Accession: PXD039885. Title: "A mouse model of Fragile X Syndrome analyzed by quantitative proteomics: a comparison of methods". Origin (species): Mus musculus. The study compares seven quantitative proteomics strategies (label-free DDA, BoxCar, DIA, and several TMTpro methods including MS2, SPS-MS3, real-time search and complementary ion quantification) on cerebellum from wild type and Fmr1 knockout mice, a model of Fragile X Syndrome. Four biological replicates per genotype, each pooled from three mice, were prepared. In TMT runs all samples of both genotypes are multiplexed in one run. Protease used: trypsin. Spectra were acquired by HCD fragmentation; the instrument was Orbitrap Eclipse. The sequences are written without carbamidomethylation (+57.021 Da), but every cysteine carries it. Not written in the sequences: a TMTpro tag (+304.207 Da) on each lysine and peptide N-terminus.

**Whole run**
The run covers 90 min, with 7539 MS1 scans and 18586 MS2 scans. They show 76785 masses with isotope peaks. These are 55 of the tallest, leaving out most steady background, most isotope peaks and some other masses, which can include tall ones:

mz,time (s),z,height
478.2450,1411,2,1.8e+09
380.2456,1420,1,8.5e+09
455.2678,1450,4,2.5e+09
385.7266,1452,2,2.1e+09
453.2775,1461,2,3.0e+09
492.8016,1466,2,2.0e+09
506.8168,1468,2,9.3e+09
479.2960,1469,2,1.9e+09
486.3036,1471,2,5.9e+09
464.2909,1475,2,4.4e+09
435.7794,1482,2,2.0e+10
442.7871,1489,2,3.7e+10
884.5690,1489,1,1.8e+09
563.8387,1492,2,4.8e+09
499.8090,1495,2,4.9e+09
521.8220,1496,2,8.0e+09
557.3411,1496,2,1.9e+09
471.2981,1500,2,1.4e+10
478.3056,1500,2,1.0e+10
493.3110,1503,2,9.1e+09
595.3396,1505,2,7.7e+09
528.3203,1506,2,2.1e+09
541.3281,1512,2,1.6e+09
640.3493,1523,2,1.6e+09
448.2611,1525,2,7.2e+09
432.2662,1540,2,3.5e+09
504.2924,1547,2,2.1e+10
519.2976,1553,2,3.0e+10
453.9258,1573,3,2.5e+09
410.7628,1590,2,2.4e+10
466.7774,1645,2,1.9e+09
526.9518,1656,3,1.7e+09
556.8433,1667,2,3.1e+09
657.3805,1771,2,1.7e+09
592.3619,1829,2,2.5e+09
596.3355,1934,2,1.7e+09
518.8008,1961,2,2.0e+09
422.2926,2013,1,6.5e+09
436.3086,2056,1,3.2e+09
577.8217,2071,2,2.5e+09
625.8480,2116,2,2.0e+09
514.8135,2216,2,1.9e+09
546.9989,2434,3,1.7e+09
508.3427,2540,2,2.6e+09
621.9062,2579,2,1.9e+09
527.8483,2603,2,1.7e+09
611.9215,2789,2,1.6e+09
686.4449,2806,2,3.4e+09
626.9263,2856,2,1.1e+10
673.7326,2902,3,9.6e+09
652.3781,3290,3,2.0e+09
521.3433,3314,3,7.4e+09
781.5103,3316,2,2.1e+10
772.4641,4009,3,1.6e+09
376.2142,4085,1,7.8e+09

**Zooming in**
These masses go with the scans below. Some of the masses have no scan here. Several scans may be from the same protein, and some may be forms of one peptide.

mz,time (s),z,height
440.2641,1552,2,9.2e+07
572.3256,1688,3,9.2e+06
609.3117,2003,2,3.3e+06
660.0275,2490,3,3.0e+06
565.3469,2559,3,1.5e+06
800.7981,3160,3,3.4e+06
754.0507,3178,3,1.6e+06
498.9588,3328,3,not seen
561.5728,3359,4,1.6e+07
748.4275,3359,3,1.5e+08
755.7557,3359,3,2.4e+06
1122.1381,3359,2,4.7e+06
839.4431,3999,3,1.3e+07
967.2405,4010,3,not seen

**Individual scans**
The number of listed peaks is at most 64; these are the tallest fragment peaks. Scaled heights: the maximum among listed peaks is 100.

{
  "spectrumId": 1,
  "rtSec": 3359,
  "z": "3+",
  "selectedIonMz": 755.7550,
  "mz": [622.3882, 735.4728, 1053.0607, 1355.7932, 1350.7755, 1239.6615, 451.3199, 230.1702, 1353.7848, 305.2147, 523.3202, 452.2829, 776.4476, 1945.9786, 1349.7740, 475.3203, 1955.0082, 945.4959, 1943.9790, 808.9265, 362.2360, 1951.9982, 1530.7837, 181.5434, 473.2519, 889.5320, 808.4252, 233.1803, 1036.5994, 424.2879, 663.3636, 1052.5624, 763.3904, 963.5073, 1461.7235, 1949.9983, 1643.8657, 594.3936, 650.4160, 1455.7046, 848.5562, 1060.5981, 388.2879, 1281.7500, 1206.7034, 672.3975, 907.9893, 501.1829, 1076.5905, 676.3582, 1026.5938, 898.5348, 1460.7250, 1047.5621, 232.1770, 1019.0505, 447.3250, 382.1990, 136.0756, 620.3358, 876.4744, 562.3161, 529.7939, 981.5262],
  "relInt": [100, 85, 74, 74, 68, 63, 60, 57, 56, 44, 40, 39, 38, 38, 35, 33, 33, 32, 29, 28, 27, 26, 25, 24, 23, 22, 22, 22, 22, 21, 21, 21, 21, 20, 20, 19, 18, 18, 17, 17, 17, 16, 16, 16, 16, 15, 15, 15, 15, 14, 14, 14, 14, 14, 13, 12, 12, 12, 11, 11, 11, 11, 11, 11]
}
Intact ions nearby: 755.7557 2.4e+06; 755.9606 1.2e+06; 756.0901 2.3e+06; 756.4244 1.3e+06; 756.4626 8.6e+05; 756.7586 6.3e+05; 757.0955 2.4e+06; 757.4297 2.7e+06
Sequence: FAVLYQPLAGNDQAK + a sodium ion in place of a proton (+21.982 Da) (site open)
P(correct): 90%
Lower-ranked matches: none
From: Receptor-type tyrosine-protein phosphatase zeta (Ptprz1, B9EKR1)
Assigned peaks:
b3	622.3882
b4	735.4728
y9	1239.6615
y1	451.3199
whole tag	305.2147
b2	523.3202
b1	452.2829
y11	1530.7837
a1	424.2879
y12	1643.8657
a3	594.3936
y3	650.4160
b6	1026.5938
b5	898.5348
imm(Y)	136.0756
y9 2+	620.3358

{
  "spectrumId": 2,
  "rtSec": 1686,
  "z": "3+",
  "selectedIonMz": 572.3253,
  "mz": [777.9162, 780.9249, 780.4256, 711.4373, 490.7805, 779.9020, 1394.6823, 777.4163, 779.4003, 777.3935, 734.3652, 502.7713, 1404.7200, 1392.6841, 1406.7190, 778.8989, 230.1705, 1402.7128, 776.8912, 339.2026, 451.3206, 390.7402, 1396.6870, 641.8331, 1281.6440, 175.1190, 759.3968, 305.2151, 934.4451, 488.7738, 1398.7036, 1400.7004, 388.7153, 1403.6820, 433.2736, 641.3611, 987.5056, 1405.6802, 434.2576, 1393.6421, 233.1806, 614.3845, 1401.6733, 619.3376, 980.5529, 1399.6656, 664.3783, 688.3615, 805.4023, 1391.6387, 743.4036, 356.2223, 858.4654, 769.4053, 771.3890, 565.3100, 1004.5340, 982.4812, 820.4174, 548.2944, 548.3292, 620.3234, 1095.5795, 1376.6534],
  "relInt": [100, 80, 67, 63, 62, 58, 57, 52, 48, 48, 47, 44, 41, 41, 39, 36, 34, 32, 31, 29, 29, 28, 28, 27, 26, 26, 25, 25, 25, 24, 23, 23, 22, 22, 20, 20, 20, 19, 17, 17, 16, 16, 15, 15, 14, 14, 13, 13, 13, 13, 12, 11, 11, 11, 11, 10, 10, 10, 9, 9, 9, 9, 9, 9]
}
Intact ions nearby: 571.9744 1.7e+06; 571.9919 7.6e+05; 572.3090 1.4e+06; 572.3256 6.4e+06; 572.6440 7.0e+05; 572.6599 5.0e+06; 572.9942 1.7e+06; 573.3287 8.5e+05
Sequence: EGERVEPYK
P(correct): 99%
Lower-ranked matches: none
From: ATP-dependent RNA helicase A (Dhx9, O70133)
Assigned peaks:
y3	711.4373
b6 2+	502.7713
y1	451.3206
b4-NH3	759.3968
whole tag	305.2151
b4 2+	388.7153
y8 2+	641.3611
b6-NH3	987.5056
b1	434.2576
y2	614.3845
y3 2+	356.2223
b5-NH3	858.4654
b6	1004.5340
y6 2+	548.3292
b3	620.3234

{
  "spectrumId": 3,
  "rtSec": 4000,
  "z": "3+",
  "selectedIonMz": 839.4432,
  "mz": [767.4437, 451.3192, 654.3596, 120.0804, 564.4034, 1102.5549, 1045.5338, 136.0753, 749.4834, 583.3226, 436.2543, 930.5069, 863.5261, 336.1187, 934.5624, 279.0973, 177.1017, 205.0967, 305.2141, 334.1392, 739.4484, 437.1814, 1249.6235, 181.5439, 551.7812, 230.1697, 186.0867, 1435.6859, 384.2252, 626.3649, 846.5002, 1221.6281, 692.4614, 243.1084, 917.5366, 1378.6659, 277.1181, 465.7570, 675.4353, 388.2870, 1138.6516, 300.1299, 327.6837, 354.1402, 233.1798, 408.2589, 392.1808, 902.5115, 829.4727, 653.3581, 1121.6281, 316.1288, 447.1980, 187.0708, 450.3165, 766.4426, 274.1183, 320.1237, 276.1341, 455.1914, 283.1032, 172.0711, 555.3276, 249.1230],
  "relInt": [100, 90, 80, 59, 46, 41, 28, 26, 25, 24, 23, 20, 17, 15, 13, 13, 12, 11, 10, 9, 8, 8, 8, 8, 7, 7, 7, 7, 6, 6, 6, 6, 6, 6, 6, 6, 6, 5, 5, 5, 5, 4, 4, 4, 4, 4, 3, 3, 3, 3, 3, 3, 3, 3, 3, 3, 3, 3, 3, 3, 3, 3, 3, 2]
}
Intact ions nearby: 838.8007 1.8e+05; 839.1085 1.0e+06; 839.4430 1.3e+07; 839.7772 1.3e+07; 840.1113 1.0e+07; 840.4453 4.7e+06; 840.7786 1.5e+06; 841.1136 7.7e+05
Sequence: MFAIYDGFEGFANGQIK
P(correct): 99%
Lower-ranked matches: none
From: ATP-dependent 6-phosphofructokinase, platelet type (Pfkp, Q9WUA3)
Assigned peaks:
b4	767.4437
y1	451.3192
b3	654.3596
imm(F)	120.0804
y2	564.4034
b7	1102.5549
b6	1045.5338
imm(Y)	136.0753
y4	749.4834
b2	583.3226
b1	436.2543
b5	930.5069
y5	863.5261
int(YDG)	336.1187
y6	934.5624
int(YD)	279.0973
int(GF-CO)	177.1017
int(GF)	205.0967
whole tag	305.2141
int(GFE)	334.1392
a4	739.4484
b8	1249.6235
int(AN)	186.0867
b10	1435.6859
a3	626.3649
y5-NH3	846.5002
a8	1221.6281
y3	692.4614
int(ANG)	243.1084
y6-NH3	917.5366
b9	1378.6659
int(FE)	277.1181
y3-NH3	675.4353
y8	1138.6516
int(NGQ)	300.1299
a1	408.2589
int(IYD)	392.1808
a5	902.5115
y8-NH3	1121.6281
int(GFE-H2O)	316.1288
int(EG)	187.0708
int(DGF)	320.1237
int(GFA)	276.1341
int(NG)	172.0711
a2	555.3276
int(FE-CO)	249.1230

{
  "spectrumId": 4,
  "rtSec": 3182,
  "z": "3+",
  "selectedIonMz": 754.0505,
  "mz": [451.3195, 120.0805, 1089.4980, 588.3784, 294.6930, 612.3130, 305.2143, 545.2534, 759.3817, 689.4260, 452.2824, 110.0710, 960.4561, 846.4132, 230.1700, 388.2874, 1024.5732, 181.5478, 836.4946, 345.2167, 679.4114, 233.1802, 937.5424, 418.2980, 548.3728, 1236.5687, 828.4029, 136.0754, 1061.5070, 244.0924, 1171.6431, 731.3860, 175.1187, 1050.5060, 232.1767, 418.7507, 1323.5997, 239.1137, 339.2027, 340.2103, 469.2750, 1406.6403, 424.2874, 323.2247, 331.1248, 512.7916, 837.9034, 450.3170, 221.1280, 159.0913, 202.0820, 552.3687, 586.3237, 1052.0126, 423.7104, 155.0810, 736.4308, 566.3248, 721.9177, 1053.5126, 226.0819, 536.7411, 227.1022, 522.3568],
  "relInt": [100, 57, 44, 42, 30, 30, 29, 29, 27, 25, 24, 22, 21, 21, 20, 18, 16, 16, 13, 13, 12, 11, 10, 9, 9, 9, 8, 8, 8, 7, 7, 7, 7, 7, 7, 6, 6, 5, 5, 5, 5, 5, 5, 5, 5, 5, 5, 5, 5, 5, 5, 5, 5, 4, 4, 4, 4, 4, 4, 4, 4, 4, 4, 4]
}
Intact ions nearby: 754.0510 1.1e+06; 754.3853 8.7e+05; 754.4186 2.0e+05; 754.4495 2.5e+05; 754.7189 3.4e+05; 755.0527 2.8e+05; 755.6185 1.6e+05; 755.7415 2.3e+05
Sequence: FCFSNEFSTFTHK
P(correct): 99%
Lower-ranked matches: none
From: Transmembrane emp24 domain-containing protein 7 (Tmed7, D3YZZ5)
Assigned peaks:
y1	451.3195
imm(F)	120.0805
b6	1089.4980
y2	588.3784
y2 2+	294.6930
b2	612.3130
whole tag	305.2143
b3	759.3817
y3	689.4260
b1	452.2824
imm(H)	110.0710
b5	960.4561
b4	846.4132
y6	1024.5732
y4	836.4946
y3 2+	345.2167
y5	937.5424
b7	1236.5687
b4-H2O	828.4029
a6	1061.5070
int(NE)	244.0924
y7	1171.6431
a3	731.3860
y4 2+	418.7507
b8	1323.5997
int(TH)	239.1137
y5 2+	469.2750
b9-H2O	1406.6403
a1	424.2874
int(SNE)	331.1248
y6 2+	512.7916
int(SN)	202.0820
y7 2+	586.3237
int(NE-H2O)	226.0819

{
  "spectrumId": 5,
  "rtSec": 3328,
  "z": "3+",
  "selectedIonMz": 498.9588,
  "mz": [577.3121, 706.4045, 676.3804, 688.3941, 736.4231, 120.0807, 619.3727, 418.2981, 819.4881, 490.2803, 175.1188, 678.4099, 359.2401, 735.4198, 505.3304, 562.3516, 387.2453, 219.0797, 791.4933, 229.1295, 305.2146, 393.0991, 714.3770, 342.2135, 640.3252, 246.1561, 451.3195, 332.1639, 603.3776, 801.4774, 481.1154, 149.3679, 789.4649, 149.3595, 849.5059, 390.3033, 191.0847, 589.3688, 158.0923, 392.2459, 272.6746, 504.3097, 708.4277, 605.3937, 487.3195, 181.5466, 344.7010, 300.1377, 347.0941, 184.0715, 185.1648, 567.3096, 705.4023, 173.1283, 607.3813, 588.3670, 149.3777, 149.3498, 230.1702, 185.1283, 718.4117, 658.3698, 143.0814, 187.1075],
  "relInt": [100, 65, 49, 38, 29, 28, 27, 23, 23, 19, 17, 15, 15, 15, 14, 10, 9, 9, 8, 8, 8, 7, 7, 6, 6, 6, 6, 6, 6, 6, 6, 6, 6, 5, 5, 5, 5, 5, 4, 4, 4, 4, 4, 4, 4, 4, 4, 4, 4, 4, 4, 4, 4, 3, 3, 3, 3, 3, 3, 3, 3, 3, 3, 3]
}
Sequence: LSGGSLVSMLAR
P(correct): 99%
Lower-ranked matches: none
From: 6-phosphogluconolactonase (Pgls, Q9CQ60)
Assigned peaks:
y5	577.3121
b5	706.4045
y6	676.3804
b5-H2O	688.3941
b4	619.3727
b1	418.2981
b6	819.4881
y4	490.2803
y1	175.1188
a5	678.4099
y3	359.2401
b2	505.3304
b3	562.3516
int(SM)	219.0797
a6	791.4933
y2-NH3	229.1295
whole tag	305.2146
y3-NH3	342.2135
y2	246.1561
int(SML)	332.1639
b6-H2O	801.4774
y7	789.4649
a1	390.3033
int(SM-CO)	191.0847
y1-NH3	158.0923
b2-H2O	487.3195
int(LA)	185.1283
y6-H2O	658.3698
int(VS)	187.1075

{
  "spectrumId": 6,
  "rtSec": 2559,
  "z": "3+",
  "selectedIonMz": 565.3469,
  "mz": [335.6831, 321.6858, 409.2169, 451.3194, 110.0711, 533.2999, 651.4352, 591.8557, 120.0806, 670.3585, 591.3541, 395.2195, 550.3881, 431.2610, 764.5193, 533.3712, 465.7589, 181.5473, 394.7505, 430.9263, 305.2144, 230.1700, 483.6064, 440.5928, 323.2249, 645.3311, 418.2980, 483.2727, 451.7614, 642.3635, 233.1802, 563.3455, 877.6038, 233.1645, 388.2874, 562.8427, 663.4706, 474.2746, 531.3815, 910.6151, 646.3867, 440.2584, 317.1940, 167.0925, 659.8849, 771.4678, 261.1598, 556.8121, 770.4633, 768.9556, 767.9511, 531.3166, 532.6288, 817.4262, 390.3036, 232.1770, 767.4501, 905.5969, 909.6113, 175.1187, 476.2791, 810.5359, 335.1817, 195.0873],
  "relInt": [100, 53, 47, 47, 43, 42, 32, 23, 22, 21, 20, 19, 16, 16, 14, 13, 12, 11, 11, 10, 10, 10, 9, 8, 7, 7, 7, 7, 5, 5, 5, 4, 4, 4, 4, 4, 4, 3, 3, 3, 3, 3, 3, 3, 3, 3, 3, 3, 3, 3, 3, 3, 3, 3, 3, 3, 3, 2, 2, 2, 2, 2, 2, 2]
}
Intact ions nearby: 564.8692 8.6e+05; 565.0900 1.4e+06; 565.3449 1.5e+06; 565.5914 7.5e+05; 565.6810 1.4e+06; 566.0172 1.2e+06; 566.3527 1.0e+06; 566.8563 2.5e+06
Sequence: NGGHFLISIK
P(correct): 99%
Lower-ranked matches: none
From: RNA 2'-O-methyltransferase FBLL1 (Fbll1, Q80WS3)
Assigned peaks:
b4 2+	335.6831
b5 2+	409.2169
y1	451.3194
imm(H)	110.0711
b3	533.2999
y3	651.4352
imm(F)	120.0806
b4	670.3585
y4	764.5193
b6 2+	465.7589
whole tag	305.2144
a4	642.3635
y5	877.6038
int(FL-CO)	233.1645
int(GH-CO)	167.0925
int(FL)	261.1598
b8-H2O 2+	556.8121
b5	817.4262
b2	476.2791
int(GH)	195.0873

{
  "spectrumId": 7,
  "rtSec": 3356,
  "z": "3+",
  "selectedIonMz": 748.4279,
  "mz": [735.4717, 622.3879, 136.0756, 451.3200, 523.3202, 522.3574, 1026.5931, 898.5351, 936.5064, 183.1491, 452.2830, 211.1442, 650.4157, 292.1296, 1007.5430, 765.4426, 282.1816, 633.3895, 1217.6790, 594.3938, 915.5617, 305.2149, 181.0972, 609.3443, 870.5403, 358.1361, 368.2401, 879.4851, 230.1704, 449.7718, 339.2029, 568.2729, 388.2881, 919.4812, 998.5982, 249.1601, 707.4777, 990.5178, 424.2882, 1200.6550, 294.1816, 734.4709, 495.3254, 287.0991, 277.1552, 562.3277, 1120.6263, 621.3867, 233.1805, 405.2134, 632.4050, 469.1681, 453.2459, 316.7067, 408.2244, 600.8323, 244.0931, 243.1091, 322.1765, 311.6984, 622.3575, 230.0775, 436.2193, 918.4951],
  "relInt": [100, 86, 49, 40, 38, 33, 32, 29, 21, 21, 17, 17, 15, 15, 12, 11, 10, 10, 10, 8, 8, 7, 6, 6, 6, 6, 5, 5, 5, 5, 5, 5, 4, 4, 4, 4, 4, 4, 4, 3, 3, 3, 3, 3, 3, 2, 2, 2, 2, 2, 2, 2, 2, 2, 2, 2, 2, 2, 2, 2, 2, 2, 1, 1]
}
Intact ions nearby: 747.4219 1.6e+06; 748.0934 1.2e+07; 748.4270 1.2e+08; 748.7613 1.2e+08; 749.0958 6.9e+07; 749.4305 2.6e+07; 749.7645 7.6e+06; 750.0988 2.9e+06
Compared with scan 1, this peptide measures about 21.98 Da lighter. Recurring here: that scan's b1, b2, b3, b4, b5, b6, y1 and y3. Shifted by that mass, divided by the ion's charge: scan 1's y9 to 1217.6790, y9 2+ to 609.3443.
Sequence: FAVLYQPLAGNDQAK
P(correct): 99%
Lower-ranked matches: none
From: Receptor-type tyrosine-protein phosphatase zeta (Ptprz1, B9EKR1)
Assigned peaks:
b4	735.4717
b3	622.3879
imm(Y)	136.0756
y1	451.3200
b2	523.3202
y2	522.3574
b6	1026.5931
b5	898.5351
y6	936.5064
int(PL-CO)	183.1491
b1	452.2830
int(PL)	211.1442
y3	650.4157
int(YQ)	292.1296
y7	1007.5430
y4	765.4426
int(PLA)	282.1816
y3-NH3	633.3895
y9	1217.6790
a3	594.3938
whole tag	305.2149
y9 2+	609.3443
a5	870.5403
int(NDQ)	358.1361
y5	879.4851
int(QPL)	339.2029
int(PLAGND)	568.2729
y6-NH3	919.4812
a6	998.5982
int(LY-CO)	249.1601
a4	707.4777
y7-NH3	990.5178
a1	424.2882
y9-NH3	1200.6550
a2	495.3254
int(GND)	287.0991
int(LY)	277.1552
y8	1120.6263
int(LYQ)	405.2134
y3-H2O	632.4050
int(PLAGN)	453.2459
y9-NH3 2+	600.8323
int(DQ)	244.0931
int(AGN)	243.1091
int(ND)	230.0775
y6-H2O	918.4951

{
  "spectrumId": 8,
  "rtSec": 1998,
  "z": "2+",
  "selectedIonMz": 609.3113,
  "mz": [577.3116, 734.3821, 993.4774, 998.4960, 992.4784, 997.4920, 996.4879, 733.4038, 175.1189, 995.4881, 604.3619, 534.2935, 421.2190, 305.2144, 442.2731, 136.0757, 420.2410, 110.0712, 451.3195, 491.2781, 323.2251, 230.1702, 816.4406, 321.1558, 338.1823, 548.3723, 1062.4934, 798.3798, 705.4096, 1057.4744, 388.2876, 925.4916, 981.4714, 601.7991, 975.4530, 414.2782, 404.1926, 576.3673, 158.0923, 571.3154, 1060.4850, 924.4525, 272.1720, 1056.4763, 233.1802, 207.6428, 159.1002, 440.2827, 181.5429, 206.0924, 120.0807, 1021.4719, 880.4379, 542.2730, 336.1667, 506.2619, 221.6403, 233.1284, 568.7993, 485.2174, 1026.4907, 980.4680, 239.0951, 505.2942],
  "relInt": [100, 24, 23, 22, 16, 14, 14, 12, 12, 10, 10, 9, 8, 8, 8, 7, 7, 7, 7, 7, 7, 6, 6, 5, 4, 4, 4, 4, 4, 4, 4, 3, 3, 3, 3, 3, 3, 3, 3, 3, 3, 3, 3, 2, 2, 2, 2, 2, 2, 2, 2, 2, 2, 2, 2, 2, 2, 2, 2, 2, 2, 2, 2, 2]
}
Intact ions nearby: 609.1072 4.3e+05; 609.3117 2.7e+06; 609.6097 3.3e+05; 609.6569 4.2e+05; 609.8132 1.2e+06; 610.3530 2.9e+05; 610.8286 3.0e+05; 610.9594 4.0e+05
Sequence: DALEM[Oxidation]YR
P(correct): 99%
Lower-ranked matches: none
From: Diacylglycerol kinase iota (Dgki, D3YWQ0)
Assigned peaks:
parent-CH4SO 2+	577.3116
y6-CH4SO	734.3821
b4	733.4038
y1	175.1189
b3	604.3619
y3-CH4SO	421.2190
whole tag	305.2144
imm(Y)	136.0757
b1	420.2410
b2	491.2781
b5-CH4SO	816.4406
y2-NH3	321.1558
y2	338.1823
y6	798.3798
a4	705.4096
a3	576.3673
y1-NH3	158.0923
b5	880.4379
y3	485.2174

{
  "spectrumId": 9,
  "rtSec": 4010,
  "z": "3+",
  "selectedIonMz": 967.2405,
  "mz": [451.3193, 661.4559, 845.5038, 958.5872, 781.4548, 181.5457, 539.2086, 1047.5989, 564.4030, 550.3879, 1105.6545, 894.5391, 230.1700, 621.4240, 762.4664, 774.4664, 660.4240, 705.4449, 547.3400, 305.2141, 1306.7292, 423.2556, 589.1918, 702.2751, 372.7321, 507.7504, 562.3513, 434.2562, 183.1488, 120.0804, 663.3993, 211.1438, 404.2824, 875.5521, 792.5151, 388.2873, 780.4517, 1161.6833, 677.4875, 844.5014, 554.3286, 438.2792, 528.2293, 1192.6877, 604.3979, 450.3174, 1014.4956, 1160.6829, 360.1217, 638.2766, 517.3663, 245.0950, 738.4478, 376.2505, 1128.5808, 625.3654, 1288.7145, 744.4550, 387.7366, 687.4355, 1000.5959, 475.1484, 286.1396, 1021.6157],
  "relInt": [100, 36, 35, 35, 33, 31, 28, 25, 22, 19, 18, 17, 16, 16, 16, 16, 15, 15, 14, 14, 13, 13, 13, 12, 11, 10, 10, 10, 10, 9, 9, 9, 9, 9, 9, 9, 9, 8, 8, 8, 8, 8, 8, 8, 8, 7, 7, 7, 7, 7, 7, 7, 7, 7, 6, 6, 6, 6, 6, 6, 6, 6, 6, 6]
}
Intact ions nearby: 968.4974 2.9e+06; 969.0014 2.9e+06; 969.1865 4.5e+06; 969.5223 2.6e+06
Sequence: VISTPPTPIFPISDDIGAIPIK
P(correct): 90%
Lower-ranked matches: none
From: Receptor-type tyrosine-protein phosphatase zeta (Ptprz1, B9EKR1)
Assigned peaks:
y1	451.3193
y3	661.4559
y2	564.4030
b4	705.4449
whole tag	305.2141
imm(F)	120.0804
b1	404.2824
int(PISDD)	528.2293
b3	604.3979
b2	517.3663
b4-H2O	687.4355
b7	1000.5959
int(STP)	286.1396

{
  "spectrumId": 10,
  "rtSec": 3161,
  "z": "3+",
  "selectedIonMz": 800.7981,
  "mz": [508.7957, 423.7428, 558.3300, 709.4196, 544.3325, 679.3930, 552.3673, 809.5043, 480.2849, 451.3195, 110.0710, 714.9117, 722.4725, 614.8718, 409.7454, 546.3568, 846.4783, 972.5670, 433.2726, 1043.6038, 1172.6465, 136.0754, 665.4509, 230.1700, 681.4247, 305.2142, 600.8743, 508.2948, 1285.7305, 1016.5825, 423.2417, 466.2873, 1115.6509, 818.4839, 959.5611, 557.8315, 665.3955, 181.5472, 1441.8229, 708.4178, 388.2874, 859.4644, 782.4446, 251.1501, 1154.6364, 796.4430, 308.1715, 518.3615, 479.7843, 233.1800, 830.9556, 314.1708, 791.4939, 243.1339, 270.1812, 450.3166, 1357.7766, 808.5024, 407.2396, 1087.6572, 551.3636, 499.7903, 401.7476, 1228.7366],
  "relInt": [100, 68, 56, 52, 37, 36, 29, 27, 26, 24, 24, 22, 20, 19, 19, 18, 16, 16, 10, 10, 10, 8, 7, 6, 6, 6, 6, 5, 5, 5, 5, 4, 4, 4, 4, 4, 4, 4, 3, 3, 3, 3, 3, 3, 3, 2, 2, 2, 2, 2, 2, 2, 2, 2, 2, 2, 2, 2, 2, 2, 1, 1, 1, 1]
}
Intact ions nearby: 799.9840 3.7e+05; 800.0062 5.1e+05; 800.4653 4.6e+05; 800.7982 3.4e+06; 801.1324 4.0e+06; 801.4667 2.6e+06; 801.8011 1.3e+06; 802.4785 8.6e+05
Sequence: QLYHLGVIEAYSGLTK
P(correct): 99%
Lower-ranked matches: none
From: ATP-dependent RNA helicase A (Dhx9, O70133)
Assigned peaks:
b6 2+	508.7957
b4 2+	423.7428
b7 2+	558.3300
b3	709.4196
b9 2+	679.3930
y2	552.3673
y5	809.5043
b5 2+	480.2849
y1	451.3195
imm(H)	110.0710
b10 2+	714.9117
y4	722.4725
b8 2+	614.8718
b2	546.3568
b4	846.4783
y6	972.5670
b1	433.2726
y7	1043.6038
y8	1172.6465
imm(Y)	136.0754
y3	665.4509
a3	681.4247
whole tag	305.2142
y9	1285.7305
b6	1016.5825
b7	1115.6509
a4	818.4839
b5	959.5611
y11	1441.8229
b13-H2O 2+	859.4644
int(HL)	251.1501
y8-H2O	1154.6364
b11 2+	796.4430
int(HLG)	308.1715
a2	518.3615
b12-H2O 2+	830.9556
int(IEA)	314.1708
y5-H2O	791.4939
int(IE)	243.1339
int(LGV)	270.1812
b9	1357.7766
int(HLGV)	407.2396
a7	1087.6572
b6-H2O 2+	499.7903
b8	1228.7366

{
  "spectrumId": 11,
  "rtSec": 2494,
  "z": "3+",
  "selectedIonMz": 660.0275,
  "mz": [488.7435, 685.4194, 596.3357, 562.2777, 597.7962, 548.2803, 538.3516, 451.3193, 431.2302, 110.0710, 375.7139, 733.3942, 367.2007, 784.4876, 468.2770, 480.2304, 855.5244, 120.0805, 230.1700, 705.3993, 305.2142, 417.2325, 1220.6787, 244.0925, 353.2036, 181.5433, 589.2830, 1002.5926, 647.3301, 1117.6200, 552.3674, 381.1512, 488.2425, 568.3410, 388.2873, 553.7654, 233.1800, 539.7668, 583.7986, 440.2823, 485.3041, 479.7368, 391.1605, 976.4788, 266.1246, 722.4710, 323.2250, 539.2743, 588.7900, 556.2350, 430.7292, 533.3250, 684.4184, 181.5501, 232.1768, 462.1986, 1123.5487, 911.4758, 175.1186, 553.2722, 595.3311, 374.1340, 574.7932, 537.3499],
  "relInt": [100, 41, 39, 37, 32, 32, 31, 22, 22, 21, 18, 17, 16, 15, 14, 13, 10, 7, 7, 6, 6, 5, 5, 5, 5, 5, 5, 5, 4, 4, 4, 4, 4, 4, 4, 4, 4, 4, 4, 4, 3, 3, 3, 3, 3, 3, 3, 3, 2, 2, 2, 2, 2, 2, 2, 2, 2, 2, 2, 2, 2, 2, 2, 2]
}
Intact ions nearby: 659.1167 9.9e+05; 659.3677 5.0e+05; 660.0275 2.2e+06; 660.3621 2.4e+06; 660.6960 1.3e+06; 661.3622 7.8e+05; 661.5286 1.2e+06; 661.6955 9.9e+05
Sequence: YQHQDFAVFSK
P(correct): 99%
Lower-ranked matches: none
From: Quinone oxidoreductase-like protein 2 (Cryzl2, Q3UNZ8)
Assigned peaks:
b5 2+	488.7435
y3	685.4194
b2	596.3357
b6 2+	562.2777
b7 2+	597.7962
y2	538.3516
y1	451.3193
b4 2+	431.2302
imm(H)	110.0710
b3	733.3942
b3 2+	367.2007
y4	784.4876
b1	468.2770
b5-NH3 2+	480.2304
y5	855.5244
imm(F)	120.0805
a3	705.3993
whole tag	305.2142
int(QD)	244.0925
b7-NH3 2+	589.2830
y6	1002.5926
b8 2+	647.3301
y7	1117.6200
int(HQD)	381.1512
a2	568.3410
b6-NH3 2+	553.7654
a1	440.2823
b5-H2O 2+	479.7368
int(QDF)	391.1605
b5	976.4788
int(QH)	266.1246
b7-H2O 2+	588.7900
int(QDFA)	462.1986
b6	1123.5487
b6-H2O 2+	553.2722

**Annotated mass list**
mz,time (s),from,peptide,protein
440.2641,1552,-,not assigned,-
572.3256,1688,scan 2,EGERVEPYK,Dhx9
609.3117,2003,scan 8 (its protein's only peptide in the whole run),DALEM[Oxidation]YR,Dgki (rests on one peptide)
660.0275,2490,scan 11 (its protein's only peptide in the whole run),YQHQDFAVFSK,Cryzl2 (rests on one peptide)
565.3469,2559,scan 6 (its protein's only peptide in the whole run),NGGHFLISIK,Fbll1 (rests on one peptide)
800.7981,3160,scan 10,QLYHLGVIEAYSGLTK,Dhx9
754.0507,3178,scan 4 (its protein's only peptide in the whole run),FCFSNEFSTFTHK,Tmed7 (rests on one peptide)
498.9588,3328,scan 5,LSGGSLVSMLAR,Pgls
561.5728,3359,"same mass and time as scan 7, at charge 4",FAVLYQPLAGNDQAK,Ptprz1
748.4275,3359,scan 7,FAVLYQPLAGNDQAK,Ptprz1
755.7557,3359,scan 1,"FAVLYQPLAGNDQAK plus a sodium ion in place of a proton (+21.982 Da), site not determined",Ptprz1
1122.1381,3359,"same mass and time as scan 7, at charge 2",FAVLYQPLAGNDQAK,Ptprz1
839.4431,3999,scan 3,MFAIYDGFEGFANGQIK,Pfkp
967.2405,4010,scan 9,VISTPPTPIFPISDDIGAIPIK,Ptprz1

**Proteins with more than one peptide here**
- Scans 1, 7 and 9: 2 peptides of Receptor-type tyrosine-protein phosphatase zeta (Ptprz1, B9EKR1). These scans cover residues 346-360 and 1678-1699 of its 2312 residues.
- Scans 2 and 10: 2 peptides of ATP-dependent RNA helicase A (Dhx9, O70133). These scans cover residues 251-266 and 269-277 of its 1380 residues.